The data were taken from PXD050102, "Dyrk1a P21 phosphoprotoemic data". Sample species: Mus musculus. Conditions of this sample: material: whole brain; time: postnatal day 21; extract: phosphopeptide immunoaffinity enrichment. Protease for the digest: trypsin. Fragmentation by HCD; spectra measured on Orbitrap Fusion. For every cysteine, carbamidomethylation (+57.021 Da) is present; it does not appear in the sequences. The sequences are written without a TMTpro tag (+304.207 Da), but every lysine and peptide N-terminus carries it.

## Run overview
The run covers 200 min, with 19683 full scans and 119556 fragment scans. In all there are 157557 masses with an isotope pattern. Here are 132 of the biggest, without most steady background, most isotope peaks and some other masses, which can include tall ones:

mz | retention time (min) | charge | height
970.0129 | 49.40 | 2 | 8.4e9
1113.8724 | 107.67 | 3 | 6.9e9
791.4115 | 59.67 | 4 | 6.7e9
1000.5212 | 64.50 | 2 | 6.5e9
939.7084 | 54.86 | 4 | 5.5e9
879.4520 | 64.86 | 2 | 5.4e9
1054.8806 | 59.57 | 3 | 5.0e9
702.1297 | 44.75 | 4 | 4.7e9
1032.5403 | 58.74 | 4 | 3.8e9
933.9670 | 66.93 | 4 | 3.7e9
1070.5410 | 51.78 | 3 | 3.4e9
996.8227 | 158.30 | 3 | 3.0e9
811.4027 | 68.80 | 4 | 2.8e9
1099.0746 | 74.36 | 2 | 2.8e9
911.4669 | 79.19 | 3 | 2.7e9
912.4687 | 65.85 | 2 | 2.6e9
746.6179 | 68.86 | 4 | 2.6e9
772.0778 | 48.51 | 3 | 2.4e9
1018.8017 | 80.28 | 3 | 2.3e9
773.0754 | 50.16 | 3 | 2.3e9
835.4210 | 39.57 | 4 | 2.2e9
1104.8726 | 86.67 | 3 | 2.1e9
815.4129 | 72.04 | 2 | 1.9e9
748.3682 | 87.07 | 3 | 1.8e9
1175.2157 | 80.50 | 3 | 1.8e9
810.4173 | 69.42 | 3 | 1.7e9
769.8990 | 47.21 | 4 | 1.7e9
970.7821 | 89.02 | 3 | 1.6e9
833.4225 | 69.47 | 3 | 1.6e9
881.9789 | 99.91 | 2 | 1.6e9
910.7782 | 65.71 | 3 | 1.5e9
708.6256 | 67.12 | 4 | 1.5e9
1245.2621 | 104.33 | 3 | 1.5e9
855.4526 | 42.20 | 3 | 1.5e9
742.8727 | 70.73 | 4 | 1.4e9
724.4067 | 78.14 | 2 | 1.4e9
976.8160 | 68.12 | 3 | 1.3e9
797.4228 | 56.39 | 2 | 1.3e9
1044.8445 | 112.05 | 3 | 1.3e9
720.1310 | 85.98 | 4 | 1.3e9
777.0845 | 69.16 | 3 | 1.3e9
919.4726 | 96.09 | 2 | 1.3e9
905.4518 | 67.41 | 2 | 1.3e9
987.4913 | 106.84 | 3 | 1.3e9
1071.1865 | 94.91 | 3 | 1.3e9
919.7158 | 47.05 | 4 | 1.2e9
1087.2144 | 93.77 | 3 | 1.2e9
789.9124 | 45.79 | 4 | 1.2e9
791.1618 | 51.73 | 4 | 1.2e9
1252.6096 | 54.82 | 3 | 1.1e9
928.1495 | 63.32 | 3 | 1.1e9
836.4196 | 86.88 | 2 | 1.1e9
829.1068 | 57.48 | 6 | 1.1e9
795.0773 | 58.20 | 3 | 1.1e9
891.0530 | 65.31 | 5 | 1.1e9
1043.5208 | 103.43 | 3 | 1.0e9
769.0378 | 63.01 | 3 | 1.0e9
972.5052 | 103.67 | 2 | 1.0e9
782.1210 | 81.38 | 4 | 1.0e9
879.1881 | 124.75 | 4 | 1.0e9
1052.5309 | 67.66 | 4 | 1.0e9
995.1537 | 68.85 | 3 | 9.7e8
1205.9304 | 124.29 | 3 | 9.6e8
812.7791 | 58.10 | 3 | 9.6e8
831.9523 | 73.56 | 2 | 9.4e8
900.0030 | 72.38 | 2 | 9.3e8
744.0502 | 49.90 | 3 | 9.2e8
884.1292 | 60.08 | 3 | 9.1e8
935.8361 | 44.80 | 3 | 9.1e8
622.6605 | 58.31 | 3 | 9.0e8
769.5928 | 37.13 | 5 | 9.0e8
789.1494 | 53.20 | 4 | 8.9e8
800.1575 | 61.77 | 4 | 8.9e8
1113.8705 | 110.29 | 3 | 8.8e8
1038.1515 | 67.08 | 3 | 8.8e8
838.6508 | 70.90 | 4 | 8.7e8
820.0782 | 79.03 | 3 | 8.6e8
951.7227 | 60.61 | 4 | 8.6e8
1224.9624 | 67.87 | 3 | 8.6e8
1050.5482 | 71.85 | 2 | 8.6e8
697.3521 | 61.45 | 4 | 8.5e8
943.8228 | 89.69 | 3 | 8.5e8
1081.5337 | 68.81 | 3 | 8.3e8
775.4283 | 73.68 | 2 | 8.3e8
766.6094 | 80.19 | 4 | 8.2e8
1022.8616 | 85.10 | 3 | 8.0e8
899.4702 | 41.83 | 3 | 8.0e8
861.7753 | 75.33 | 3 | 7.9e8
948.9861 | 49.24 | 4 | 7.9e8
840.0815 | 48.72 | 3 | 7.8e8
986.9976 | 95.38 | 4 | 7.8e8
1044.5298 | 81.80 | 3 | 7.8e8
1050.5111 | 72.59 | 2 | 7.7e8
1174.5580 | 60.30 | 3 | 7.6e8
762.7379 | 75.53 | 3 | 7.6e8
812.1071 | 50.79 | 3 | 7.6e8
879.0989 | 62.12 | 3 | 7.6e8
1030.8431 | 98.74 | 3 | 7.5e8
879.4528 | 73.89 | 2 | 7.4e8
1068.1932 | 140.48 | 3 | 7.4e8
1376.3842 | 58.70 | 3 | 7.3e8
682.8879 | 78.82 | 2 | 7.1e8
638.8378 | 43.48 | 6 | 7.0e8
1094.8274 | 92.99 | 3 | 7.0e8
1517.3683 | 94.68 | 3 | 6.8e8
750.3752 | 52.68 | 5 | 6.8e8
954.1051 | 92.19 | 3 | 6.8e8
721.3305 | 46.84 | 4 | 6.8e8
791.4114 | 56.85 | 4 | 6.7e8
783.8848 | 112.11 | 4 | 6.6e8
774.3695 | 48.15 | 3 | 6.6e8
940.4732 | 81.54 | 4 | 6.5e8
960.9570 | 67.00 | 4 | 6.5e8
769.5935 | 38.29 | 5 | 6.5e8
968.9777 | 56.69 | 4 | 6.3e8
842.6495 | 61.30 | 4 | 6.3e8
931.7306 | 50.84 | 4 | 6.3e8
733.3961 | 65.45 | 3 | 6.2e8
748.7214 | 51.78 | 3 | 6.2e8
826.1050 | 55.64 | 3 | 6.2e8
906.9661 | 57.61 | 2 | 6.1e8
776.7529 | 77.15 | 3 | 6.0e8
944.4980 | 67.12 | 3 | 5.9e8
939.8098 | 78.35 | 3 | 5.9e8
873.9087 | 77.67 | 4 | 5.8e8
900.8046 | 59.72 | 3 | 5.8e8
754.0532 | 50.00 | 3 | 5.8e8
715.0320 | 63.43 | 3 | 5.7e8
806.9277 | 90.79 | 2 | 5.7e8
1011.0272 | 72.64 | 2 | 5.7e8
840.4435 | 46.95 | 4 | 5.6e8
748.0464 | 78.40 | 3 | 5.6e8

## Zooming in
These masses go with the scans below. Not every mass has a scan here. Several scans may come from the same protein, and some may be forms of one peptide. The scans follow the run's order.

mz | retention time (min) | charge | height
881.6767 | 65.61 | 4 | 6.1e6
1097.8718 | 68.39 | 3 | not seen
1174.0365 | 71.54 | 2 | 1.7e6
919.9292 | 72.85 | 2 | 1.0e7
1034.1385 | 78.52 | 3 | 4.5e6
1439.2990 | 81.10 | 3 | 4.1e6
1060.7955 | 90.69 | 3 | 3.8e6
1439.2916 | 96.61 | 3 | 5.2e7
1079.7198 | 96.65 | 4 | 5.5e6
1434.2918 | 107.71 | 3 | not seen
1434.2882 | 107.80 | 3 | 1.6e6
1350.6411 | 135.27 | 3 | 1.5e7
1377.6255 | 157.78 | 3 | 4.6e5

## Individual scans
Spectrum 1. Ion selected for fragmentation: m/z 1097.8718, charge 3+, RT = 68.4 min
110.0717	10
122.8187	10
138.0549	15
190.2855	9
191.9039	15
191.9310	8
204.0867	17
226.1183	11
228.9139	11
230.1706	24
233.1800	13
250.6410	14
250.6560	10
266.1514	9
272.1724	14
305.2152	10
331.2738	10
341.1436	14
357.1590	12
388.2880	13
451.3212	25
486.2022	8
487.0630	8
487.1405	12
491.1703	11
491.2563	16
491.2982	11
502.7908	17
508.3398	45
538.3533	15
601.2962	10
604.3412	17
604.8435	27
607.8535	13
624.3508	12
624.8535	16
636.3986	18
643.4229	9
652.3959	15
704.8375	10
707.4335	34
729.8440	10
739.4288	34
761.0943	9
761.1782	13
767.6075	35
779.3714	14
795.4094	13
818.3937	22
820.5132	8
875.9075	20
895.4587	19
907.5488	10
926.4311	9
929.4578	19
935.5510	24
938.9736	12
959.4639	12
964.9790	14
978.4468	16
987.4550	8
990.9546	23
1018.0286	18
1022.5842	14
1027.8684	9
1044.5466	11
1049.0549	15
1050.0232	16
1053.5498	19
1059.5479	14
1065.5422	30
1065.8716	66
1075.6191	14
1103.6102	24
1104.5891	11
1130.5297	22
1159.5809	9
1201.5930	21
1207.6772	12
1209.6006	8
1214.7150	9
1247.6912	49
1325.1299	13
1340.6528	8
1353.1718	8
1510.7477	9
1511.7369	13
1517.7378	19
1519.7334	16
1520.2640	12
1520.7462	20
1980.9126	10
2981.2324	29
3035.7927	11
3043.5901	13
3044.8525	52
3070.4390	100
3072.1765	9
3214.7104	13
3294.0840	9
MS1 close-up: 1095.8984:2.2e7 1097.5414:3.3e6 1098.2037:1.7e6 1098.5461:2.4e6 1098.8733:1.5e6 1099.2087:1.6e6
Candidates, best first:
1. RISSSS[+79.9663]AQPCVEEASAPQDSLAQGK, very low, 35%
2. RISSS[+79.9663]SAQPCVEEASAPQDSLAQGK, very low, 25%
3. RIS[+79.9663]SSSAQPCVEEASAPQDSLAQGK, very low, 20%
4. RISS[+79.9663]SSAQPCVEEASAPQDSLAQGK, very low, 15%
These differ only in where the modification sits.
Fragment assignments for the first candidate: 305.2152: cleaved tag; 341.1436: int PQD; 357.1590: int PCV; 451.3212: y1; 486.2022: int PCVE; 502.7908: y7-H2O 2+; 508.3398: y2; 601.2962: b8 2+; 624.3508: y9 2+; 624.8535: y9 2+ 13C; 636.3986: y3; 643.4229: b3-H2O; 707.4335: y4; 729.8440: b10 2+; 779.3714: b11 2+; 820.5132: y5; 907.5488: y6; 978.4468: b15-H2O 2+; 987.4550: b15 2+; 1022.5842: y7; 1103.6102: b8-H3PO4; 1201.5930: b8; 1247.6912: y9

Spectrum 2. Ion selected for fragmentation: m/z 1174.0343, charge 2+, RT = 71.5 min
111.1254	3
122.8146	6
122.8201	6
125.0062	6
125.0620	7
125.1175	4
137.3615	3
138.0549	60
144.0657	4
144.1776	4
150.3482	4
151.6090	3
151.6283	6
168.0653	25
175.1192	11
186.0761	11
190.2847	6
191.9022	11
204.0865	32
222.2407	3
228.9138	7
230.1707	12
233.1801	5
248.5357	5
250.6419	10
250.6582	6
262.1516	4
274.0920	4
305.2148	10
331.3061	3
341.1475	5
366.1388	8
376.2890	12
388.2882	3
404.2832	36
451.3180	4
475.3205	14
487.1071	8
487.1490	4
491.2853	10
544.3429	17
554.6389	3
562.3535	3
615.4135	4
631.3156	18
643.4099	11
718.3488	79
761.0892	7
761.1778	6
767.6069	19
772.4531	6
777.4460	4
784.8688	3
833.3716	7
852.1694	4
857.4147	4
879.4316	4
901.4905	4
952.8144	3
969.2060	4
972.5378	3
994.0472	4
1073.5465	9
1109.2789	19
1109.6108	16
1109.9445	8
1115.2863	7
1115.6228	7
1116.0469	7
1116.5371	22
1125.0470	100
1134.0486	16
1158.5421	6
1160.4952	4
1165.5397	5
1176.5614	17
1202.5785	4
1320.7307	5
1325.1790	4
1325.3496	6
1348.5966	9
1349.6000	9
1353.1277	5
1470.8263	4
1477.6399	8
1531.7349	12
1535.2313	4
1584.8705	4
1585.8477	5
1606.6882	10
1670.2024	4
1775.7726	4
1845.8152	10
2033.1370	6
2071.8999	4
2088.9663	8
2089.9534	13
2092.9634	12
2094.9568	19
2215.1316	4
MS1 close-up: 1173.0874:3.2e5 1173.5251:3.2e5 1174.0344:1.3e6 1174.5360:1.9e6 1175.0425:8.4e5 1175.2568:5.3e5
Candidates, best first:
1. VAS[+79.9663]VEEGDETLDSPGSQSR, very high, 99%
Fragment assignments: 175.1192: y1; 262.1516: y2; 305.2148: cleaved tag; 376.2890: a1; 404.2832: b1; 475.3205: b2; 544.3429: b3-H3PO4; 631.3156: y6; 643.4099: b4-H3PO4; 718.3488: y7; 772.4531: b5-H3PO4; 833.3716: y8; 901.4905: b6-H3PO4; 1073.5465: b8-H3PO4; 1125.0470: p-H3PO4 2+; 1158.5421: y11-H2O; 1202.5785: b9-H3PO4; 1348.5966: y13; 1349.6000: y13 13C; 1477.6399: y14; 1531.7349: b12-H3PO4; 1606.6882: y15; 1845.8152: y18-H3PO4

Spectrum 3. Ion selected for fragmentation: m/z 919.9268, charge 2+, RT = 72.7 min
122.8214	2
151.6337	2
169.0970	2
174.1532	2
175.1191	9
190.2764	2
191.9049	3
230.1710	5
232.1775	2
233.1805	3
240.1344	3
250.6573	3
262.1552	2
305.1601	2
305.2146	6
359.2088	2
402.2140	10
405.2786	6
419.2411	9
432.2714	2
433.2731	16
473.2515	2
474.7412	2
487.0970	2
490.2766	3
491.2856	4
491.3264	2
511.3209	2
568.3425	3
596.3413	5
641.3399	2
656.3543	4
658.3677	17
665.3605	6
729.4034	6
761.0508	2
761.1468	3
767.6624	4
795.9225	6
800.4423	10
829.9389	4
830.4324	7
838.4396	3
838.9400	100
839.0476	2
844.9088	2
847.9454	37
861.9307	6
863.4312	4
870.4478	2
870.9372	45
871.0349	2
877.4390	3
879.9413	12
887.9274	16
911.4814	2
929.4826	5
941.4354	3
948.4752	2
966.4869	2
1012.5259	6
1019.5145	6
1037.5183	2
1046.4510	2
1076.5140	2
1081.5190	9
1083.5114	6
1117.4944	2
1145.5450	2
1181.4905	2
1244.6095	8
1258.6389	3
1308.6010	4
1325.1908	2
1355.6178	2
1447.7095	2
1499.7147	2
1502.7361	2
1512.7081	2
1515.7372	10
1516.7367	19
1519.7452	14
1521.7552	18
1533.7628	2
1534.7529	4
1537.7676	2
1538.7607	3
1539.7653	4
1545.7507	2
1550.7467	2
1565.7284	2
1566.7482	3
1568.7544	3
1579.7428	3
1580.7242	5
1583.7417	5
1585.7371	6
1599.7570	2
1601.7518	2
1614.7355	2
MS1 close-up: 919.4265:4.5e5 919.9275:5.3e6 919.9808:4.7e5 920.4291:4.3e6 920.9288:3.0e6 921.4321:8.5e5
Candidates, best first:
1. QYS[+79.9663]M[+15.9949]EAAPAAPFR, very high, 99%
Fragment assignments: 175.1191: y1; 240.1344: int AAP; 305.1601: y2-NH3; 305.2146: cleaved tag; 402.2140: y3-NH3; 405.2786: a1; 419.2411: y3; 433.2731: b1; 473.2515: y4-NH3; 490.2766: y4; 568.3425: a2; 596.3413: b2; 641.3399: y6-NH3; 658.3677: y6; 665.3605: b3-H3PO4; 729.4034: y7; 800.4423: y8; 870.9372: p-H3PO4 2+; 887.9274: p-CH4SO 2+; 911.4814: y9-H2O; 929.4826: y9; 941.4354: b5-H3PO4; 1012.5259: y10-CH4SO; 1046.4510: b6-CH4SO; 1076.5140: y10; 1083.5114: b7-H3PO4; 1117.4944: b7-CH4SO; 1145.5450: y11-H3PO4; 1181.4905: b7; 1308.6010: y12-H3PO4; 1566.7482: b12-H3PO4

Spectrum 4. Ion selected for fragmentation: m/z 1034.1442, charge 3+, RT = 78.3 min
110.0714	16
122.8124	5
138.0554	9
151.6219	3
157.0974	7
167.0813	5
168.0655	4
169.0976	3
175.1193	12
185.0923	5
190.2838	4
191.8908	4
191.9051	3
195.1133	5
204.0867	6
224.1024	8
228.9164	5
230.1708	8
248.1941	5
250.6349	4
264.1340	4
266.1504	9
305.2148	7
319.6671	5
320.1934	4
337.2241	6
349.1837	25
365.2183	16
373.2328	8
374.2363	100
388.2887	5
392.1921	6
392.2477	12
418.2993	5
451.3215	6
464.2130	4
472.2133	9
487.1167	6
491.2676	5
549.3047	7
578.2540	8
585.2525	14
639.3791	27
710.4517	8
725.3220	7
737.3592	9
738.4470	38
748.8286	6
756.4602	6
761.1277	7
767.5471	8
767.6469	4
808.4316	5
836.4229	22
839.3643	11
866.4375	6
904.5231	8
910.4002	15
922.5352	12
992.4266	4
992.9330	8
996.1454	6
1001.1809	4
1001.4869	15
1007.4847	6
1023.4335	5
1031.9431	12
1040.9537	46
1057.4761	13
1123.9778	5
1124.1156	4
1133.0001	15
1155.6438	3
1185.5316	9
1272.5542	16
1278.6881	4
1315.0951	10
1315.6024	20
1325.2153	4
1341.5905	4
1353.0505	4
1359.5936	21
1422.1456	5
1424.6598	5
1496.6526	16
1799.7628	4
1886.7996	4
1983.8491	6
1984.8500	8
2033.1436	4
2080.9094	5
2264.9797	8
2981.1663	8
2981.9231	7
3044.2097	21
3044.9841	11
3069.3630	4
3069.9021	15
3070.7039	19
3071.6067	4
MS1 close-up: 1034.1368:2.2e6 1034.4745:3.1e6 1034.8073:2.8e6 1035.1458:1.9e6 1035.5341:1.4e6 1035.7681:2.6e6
Candidates, best first:
1. S[+79.9663]PPAVPSPPSSTDHSSQFANFNDSSR, very high, 99%
Fragment assignments: 110.0714: imm. H; 157.0974: int PS-CO; 167.0813: int PS-H2O; 169.0976: int PA; 175.1193: y1; 185.0923: int PS; 195.1133: int PP; 266.1504: int PPA; 305.2148: cleaved tag; 349.1837: y3; 365.2183: int PPAV; 464.2130: y4; 472.2133: b1; 549.3047: int PPAVPS; 578.2540: y5; 585.2525: int PPSSTD; 639.3791: b4-H3PO4; 725.3220: y6; 737.3592: b4; 738.4470: b5-H3PO4; 748.8286: y13 2+; 808.4316: a5; 836.4229: b5; 839.3643: y7; 910.4002: y8; 922.5352: b7-H3PO4; 992.4266: y18 2+; 992.9330: y18 2+ 13C; 1001.4869: p-H3PO4 3+; 1031.9431: y19-H2O 2+; 1040.9537: y19 2+; 1057.4761: y9; 1123.9778: y21-H2O 2+; 1133.0001: y21 2+; 1185.5316: y10; 1272.5542: y11; 1315.0951: y25 2+; 1315.6024: y25 2+ 13C; 1341.5905: y12-H2O; 1359.5936: y12; 1496.6526: y13; 1799.7628: y16; 1886.7996: y17; 1983.8491: y18; 1984.8500: y18 13C; 2080.9094: y19; 2264.9797: y21

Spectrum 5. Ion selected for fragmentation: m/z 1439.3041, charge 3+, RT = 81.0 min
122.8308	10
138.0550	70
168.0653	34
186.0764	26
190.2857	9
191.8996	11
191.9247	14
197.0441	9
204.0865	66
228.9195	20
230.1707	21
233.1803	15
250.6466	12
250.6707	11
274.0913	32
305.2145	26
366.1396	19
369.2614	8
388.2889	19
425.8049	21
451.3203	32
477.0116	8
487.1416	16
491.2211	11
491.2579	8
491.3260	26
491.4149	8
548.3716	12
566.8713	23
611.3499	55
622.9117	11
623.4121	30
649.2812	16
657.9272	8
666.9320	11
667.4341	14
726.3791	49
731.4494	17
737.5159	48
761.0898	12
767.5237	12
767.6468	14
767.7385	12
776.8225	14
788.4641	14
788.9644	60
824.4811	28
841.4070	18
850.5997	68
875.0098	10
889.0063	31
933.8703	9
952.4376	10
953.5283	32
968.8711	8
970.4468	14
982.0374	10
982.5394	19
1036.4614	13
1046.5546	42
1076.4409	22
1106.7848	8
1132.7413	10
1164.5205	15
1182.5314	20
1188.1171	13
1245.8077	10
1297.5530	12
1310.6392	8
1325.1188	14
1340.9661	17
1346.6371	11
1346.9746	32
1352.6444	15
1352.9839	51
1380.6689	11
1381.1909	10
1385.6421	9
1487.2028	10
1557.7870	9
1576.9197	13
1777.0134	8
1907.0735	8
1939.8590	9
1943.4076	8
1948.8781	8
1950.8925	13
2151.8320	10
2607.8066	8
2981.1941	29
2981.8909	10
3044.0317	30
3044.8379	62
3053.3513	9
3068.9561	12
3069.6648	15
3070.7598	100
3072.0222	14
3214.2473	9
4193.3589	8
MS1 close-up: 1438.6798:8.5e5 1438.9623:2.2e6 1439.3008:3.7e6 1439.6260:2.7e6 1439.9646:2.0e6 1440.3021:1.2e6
Candidates, best first:
1. KLPANISEDAEEGEVS[+79.9663]DEDS[+79.9663]ADEM[+15.9949]EDDCK, high, 90%
Fragment assignments: 305.2145: cleaved tag; 369.2614: b1 2+; 425.8049: b2 2+; 451.3203: y1; 566.8713: b5 2+; 611.3499: y2; 623.4121: b6 2+; 657.9272: b7-H2O 2+; 666.9320: b7 2+; 667.4341: b7 2+ 13C; 726.3791: y3; 731.4494: b8 2+; 737.5159: b1; 788.9644: b9 2+; 824.4811: b10 2+; 841.4070: y4; 850.5997: b2; 889.0063: b11 2+; 952.4376: y5-H2O; 953.5283: b12 2+; 970.4468: y5; 982.0374: b13 2+; 982.5394: b13 2+ 13C; 1046.5546: b14 2+; 1132.7413: b5; 1182.5314: y7-CH4SO; 1188.1171: b17-H3PO4 2+; 1245.8077: b6; 1297.5530: y8-CH4SO; 1576.9197: b9; 1777.0134: b11

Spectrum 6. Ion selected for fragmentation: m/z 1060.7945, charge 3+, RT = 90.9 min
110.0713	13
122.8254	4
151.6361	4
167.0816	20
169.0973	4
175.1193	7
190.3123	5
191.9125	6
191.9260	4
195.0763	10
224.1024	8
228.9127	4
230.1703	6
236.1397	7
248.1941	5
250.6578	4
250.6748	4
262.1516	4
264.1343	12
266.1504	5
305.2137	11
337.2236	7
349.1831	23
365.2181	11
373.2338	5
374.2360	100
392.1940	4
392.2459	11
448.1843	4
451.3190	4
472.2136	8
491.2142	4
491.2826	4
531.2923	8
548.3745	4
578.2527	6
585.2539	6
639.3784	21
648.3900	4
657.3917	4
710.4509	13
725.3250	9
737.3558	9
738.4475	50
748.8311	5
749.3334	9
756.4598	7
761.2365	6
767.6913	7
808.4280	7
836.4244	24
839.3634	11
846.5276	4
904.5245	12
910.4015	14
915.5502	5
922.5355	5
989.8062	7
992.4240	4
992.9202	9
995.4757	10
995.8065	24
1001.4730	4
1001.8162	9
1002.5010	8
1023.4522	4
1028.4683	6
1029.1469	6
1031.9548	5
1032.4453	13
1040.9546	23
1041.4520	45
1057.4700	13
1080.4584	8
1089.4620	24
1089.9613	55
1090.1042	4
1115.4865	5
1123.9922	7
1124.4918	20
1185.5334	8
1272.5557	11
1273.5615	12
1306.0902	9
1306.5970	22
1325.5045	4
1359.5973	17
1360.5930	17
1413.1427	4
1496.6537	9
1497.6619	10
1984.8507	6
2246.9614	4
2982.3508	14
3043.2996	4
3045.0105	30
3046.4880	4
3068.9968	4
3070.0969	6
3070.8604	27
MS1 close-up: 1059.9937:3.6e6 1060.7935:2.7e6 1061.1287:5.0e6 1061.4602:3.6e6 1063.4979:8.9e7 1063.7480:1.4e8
Against scan 4, the neutral mass is about 79.95 Da heavier. The peaks in common include that scan's y9, y10, y11, y12, y13, y13 2+, y18 2+ and y19 2+.
Candidates, best first:
1. S[+79.9663]PPAVPS[+79.9663]PPSSTDHSSQFANFNDSSR, high, 90%
Fragment assignments: 110.0713: imm. H; 175.1193: y1; 262.1516: y2; 266.1504: int PPA; 305.2137: cleaved tag; 349.1831: y3; 365.2181: int PPAV; 472.2136: b1; 578.2527: y5; 585.2539: int PPSSTD; 639.3784: b4-H3PO4; 725.3250: y6; 737.3558: b4; 738.4475: b5-H3PO4; 748.8311: y13 2+; 749.3334: y13 2+ 13C; 808.4280: a5; 836.4244: b5; 839.3634: y7; 910.4015: y8; 992.4240: y18 2+; 1002.5010: b7-H3PO4; 1031.9548: y19-H2O 2+; 1032.4453: y19-NH3 2+; 1040.9546: y19 2+; 1041.4520: y19 2+ 13C; 1057.4700: y9; 1123.9922: y21-H3PO4 2+; 1185.5334: y10; 1272.5557: y11; 1273.5615: y11 13C; 1306.0902: y25-H3PO4 2+; 1306.5970: y25-H3PO4 2+ 13C; 1359.5973: y12; 1360.5930: y12 13C; 1496.6537: y13; 1497.6619: y13 13C; 2246.9614: y21-H3PO4

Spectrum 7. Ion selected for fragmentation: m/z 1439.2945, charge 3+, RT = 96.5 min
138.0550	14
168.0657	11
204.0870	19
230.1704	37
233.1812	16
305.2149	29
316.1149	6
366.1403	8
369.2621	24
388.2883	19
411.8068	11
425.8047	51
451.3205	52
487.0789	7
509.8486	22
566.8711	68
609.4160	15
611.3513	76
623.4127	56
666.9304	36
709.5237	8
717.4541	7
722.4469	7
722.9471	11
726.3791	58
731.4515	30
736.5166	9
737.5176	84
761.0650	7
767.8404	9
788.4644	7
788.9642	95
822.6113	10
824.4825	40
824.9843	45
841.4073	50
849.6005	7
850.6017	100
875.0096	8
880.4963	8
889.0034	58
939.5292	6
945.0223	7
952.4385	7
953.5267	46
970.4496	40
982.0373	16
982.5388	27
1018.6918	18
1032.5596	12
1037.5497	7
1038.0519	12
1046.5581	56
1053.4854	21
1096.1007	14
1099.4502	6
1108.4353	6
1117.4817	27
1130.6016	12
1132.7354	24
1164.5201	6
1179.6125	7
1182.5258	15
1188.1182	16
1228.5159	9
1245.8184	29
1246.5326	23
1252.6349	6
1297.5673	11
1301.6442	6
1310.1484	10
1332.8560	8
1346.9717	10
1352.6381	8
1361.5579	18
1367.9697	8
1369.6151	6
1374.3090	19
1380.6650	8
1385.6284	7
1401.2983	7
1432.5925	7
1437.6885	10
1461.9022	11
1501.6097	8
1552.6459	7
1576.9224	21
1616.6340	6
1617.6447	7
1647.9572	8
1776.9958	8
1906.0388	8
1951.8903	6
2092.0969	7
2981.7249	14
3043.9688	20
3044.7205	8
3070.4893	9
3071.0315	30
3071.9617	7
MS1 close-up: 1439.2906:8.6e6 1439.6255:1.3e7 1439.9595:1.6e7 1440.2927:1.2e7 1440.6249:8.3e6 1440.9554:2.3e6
The same precursor as scan 5, but 15 min later. Shared peaks include that scan's b12 2+, b13 2+, b14 2+, y1, y2, y3, y4 and y5.
Candidates, best first:
1. KLPANISEDAEEGEVS[+79.9663]DEDS[+79.9663]ADEM[+15.9949]EDDCK, very high, 99%
Fragment assignments: 305.2149: cleaved tag; 316.1149: int EDA; 369.2621: b1 2+; 425.8047: b2 2+; 451.3205: y1; 509.8486: b4 2+; 566.8711: b5 2+; 611.3513: y2; 623.4127: b6 2+; 666.9304: b7 2+; 709.5237: a1; 722.4469: b8-H2O 2+; 722.9471: b8-H2O 2+ 13C; 726.3791: y3; 731.4515: b8 2+; 737.5176: b1; 788.9642: b9 2+; 822.6113: a2; 824.4825: b10 2+; 824.9843: b10 2+ 13C; 841.4073: y4; 850.6017: b2; 880.4963: b11-NH3 2+; 889.0034: b11 2+; 952.4385: y5-H2O; 953.5267: b12 2+; 970.4496: y5; 982.0373: b13 2+; 982.5388: b13 2+ 13C; 1018.6918: b4; 1037.5497: b14-H2O 2+; 1038.0519: b14-NH3 2+; 1046.5581: b14 2+; 1053.4854: y6-CH4SO; 1096.1007: b15 2+; 1117.4817: y6; 1130.6016: b16-H3PO4 2+; 1132.7354: b5; 1182.5258: y7-CH4SO; 1188.1182: b17-H3PO4 2+; 1228.5159: y7-H2O; 1245.8184: b6; 1246.5326: y7; 1252.6349: b18-H3PO4 2+; 1310.1484: b19-H3PO4 2+; 1332.8560: b7; 1361.5579: y8; 1432.5925: y9; 1461.9022: b8; 1501.6097: y10-H3PO4; 1576.9224: b9; 1616.6340: y11-H3PO4; 1617.6447: y11-H3PO4 13C; 1647.9572: b10; 1776.9958: b11; 1906.0388: b12; 2092.0969: b14; 3071.0315: y23

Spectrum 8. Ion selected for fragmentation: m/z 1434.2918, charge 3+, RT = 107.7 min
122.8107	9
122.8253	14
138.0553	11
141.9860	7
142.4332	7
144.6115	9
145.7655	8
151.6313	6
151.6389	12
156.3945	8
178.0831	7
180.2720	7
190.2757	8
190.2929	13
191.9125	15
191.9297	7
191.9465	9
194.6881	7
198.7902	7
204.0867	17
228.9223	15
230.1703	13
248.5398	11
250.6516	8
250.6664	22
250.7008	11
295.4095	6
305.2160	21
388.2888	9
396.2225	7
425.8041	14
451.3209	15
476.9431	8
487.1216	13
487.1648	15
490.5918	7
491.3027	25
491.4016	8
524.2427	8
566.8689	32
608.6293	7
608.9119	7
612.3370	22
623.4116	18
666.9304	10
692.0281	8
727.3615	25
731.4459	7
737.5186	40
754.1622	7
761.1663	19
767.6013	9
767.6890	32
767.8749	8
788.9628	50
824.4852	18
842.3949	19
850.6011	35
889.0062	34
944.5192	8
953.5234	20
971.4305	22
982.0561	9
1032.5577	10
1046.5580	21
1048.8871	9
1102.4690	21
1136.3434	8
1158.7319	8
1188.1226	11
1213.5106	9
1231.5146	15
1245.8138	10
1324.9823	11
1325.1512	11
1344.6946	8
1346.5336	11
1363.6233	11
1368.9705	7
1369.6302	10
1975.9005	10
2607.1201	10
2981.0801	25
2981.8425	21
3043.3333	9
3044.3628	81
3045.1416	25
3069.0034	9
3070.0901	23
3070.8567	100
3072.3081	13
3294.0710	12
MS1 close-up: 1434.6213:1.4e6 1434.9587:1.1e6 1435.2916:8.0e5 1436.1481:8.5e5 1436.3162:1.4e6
Candidates, best first:
1. KLPANISEDAEEGEVS[+79.9663]DEDS[+79.9663]ADEMEDDCK at M+1, high, 90%
Fragment assignments: 305.2160: cleaved tag; 396.2225: int LPAN; 425.8041: b2 2+; 451.3209: y1; 566.8689: b5 2+; 623.4116: b6 2+; 666.9304: b7 2+; 731.4459: b8 2+; 737.5186: b1; 788.9628: b9 2+; 824.4852: b10 2+; 850.6011: b2; 889.0062: b11 2+; 944.5192: b12-H2O 2+; 953.5234: b12 2+; 1046.5580: b14 2+; 1188.1226: b17-H3PO4 2+; 1213.5106: y7-NH3; 1245.8138: b6

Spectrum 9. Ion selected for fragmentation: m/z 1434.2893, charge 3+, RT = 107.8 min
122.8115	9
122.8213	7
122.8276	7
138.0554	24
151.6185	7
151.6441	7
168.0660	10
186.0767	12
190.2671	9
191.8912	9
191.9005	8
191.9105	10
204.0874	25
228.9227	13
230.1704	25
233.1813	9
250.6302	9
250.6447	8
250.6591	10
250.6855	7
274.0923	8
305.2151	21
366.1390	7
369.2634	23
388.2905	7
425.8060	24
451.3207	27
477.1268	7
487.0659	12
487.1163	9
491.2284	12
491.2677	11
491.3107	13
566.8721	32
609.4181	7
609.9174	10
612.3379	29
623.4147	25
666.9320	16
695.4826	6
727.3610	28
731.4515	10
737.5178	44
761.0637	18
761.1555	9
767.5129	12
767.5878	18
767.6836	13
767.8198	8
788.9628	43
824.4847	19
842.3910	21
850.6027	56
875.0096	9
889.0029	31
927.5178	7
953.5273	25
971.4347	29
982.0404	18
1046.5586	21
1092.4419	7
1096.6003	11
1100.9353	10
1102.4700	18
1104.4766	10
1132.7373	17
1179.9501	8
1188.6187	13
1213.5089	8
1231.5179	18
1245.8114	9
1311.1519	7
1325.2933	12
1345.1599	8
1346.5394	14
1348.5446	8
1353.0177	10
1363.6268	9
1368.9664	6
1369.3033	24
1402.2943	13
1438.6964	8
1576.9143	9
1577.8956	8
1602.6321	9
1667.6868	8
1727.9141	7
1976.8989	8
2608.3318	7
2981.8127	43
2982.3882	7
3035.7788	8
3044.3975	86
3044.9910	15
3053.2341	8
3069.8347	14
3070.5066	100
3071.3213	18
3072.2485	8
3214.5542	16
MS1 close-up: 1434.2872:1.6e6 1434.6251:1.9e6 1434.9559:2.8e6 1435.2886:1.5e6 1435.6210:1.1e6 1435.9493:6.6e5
Candidates, best first:
1. KLPANISEDAEEGEVS[+79.9663]DEDS[+79.9663]ADEMEDDCK at M+1, high, 90%
Fragment assignments: 305.2151: cleaved tag; 369.2634: b1 2+; 425.8060: b2 2+; 451.3207: y1; 566.8721: b5 2+; 623.4147: b6 2+; 666.9320: b7 2+; 731.4515: b8 2+; 737.5178: b1; 788.9628: b9 2+; 824.4847: b10 2+; 850.6027: b2; 889.0029: b11 2+; 953.5273: b12 2+; 982.0404: b13 2+; 1046.5586: b14 2+; 1132.7373: b5; 1213.5089: y7-NH3; 1245.8114: b6; 1576.9143: b9

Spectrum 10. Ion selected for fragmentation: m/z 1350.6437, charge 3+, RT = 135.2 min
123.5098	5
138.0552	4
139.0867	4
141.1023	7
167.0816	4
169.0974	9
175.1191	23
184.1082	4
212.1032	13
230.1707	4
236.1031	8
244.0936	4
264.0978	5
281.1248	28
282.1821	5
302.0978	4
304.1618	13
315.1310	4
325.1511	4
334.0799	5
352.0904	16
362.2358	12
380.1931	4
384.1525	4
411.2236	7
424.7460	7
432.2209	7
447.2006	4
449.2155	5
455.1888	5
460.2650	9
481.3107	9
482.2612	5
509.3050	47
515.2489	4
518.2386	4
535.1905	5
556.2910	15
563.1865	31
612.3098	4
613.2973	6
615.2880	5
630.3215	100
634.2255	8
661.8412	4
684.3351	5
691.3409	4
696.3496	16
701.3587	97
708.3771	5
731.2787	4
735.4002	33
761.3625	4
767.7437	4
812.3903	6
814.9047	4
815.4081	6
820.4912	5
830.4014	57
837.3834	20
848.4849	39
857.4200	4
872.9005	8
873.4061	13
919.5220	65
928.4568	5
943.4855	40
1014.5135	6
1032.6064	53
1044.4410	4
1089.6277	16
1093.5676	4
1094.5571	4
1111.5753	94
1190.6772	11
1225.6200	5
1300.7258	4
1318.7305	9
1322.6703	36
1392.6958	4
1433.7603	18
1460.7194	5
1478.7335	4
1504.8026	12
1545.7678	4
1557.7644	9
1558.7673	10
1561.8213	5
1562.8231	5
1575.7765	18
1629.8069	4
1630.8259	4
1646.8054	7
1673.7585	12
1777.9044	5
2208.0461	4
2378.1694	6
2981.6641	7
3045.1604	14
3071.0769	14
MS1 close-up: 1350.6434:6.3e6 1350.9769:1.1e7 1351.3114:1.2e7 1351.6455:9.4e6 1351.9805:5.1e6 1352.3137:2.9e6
Candidates, best first:
1. GFPELALGTQDAGSEGAADDVAPSS[+79.9663]PNPALEAPTQER, high, 95%
Fragment assignments: 141.1023: int AP-CO; 169.0974: int AP; 175.1191: y1; 184.1082: int PN-CO; 212.1032: int PN; 244.0936: int QD; 282.1821: int PAL; 302.0978: int ADD; 304.1618: y2; 315.1310: int QDA; 334.0799: int PSS[+79.9663]-H2O; 352.0904: int PSS[+79.9663]; 362.2358: b1; 380.1931: int PNPA; 411.2236: int PELA; 432.2209: y3; 481.3107: a2; 482.2612: int PALEA; 509.3050: b2; 556.2910: y10 2+; 563.1865: int PSS[+79.9663]PN; 612.3098: y5-H2O; 613.2973: y5-NH3; 630.3215: y5; 661.8412: y12 2+; 684.3351: y6-NH3; 696.3496: y13-H3PO4 2+; 701.3587: y6; 735.4002: b4; 812.3903: y7-H2O; 820.4912: a5; 830.4014: y7; 837.3834: y15 2+; 848.4849: b5; 872.9005: y16 2+; 873.4061: y16 2+ 13C; 919.5220: b6; 943.4855: y8; 1014.5135: y9; 1032.6064: b7; 1089.6277: b8; 1093.5676: y10-H2O; 1094.5571: y10-NH3; 1111.5753: y10; 1190.6772: b9; 1225.6200: y11; 1300.7258: b10-H2O; 1318.7305: b10; 1322.6703: y12; 1433.7603: b11; 1478.7335: y14-H3PO4; 1504.8026: b12; 1561.8213: b13; 1562.8231: b13 13C; 1575.7765: y15-H3PO4; 1646.8054: y16-H3PO4; 1673.7585: y15; 1777.9044: b15

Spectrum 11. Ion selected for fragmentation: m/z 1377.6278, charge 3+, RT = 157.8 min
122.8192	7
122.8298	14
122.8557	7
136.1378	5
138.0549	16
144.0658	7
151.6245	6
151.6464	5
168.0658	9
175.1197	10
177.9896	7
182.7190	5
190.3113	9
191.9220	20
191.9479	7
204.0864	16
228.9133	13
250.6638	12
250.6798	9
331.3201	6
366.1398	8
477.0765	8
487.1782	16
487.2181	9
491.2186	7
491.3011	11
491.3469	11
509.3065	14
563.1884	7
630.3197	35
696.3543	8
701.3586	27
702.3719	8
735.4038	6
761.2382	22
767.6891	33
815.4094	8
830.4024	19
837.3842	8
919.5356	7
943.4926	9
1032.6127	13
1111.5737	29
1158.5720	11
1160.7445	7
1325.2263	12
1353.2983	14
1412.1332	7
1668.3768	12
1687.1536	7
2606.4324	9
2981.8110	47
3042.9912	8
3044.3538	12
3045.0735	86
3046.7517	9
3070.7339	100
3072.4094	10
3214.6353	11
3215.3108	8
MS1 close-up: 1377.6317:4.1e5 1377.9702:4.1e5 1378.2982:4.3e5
Candidates, best first:
1. GFPELALGT[+79.9663]QDAGSEGAADDVAPSS[+79.9663]PNPALEAPTQER at M+1, low, 45%
2. GFPELALGTQDAGS[+79.9663]EGAADDVAPSS[+79.9663]PNPALEAPTQER at M+1, very low, 30%
3. GFPELALGTQDAGSEGAADDVAPS[+79.9663]S[+79.9663]PNPALEAPTQER at M+1, very low, 5%
4. none of these, very low, 20%
These differ only in where the modification sits.
Fragment assignments for the first candidate: 175.1197: y1; 491.3011: b2-H2O; 509.3065: b2; 563.1884: int PSS[+79.9663]PN; 630.3197: y5; 696.3543: y13-H3PO4 2+; 701.3586: y6; 735.4038: b4; 830.4024: y7; 837.3842: y15 2+; 919.5356: b6; 943.4926: y8; 1032.6127: b7; 1111.5737: y10

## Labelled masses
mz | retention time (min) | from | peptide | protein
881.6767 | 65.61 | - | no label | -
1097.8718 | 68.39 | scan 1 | RISSSS[+79.9663]AQPCVEEASAPQDSLAQGK (site uncertain) | Helz
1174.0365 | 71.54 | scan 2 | VAS[+79.9663]VEEGDETLDSPGSQSR | Plch2
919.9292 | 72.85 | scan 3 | QYS[+79.9663]M[+15.9949]EAAPAAPFR | Syngap1
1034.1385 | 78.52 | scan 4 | S[+79.9663]PPAVPSPPSSTDHSSQFANFNDSSR | Helz
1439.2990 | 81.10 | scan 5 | KLPANISEDAEEGEVS[+79.9663]DEDS[+79.9663]ADEM[+15.9949]EDDCK | Plch2
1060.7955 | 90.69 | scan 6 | S[+79.9663]PPAVPS[+79.9663]PPSSTDHSSQFANFNDSSR | Helz
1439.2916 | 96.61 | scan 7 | KLPANISEDAEEGEVS[+79.9663]DEDS[+79.9663]ADEM[+15.9949]EDDCK | Plch2
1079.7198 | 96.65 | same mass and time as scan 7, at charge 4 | KLPANISEDAEEGEVS[+79.9663]DEDS[+79.9663]ADEM[+15.9949]EDDCK | Plch2
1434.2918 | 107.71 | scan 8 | KLPANISEDAEEGEVS[+79.9663]DEDS[+79.9663]ADEMEDDCK at M+1 | Plch2
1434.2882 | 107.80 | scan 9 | KLPANISEDAEEGEVS[+79.9663]DEDS[+79.9663]ADEMEDDCK at M+1 | Plch2
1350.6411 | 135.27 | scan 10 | GFPELALGTQDAGSEGAADDVAPSS[+79.9663]PNPALEAPTQER | Plch2
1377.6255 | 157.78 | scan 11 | GFPELALGT[+79.9663]QDAGSEGAADDVAPSS[+79.9663]PNPALEAPTQER at M+1 (only a guess) | Plch2, if the peptide is right

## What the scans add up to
- Scans 1, 4 and 6: 2 peptides of Probable helicase with zinc finger domain (Helz, Q6DFV5). These scans cover residues 1636-1661 and 1783-1807 of its 1964 residues.
- Scans 2, 5, 7, 8, 9 and 10: 3 peptides of 1-phosphatidylinositol 4,5-bisphosphate phosphodiesterase eta-2 (Plch2, A2AP18). These scans cover residues 546-574, 674-692 and 1024-1060 of its 1501 residues. Scan 11 may belong here too.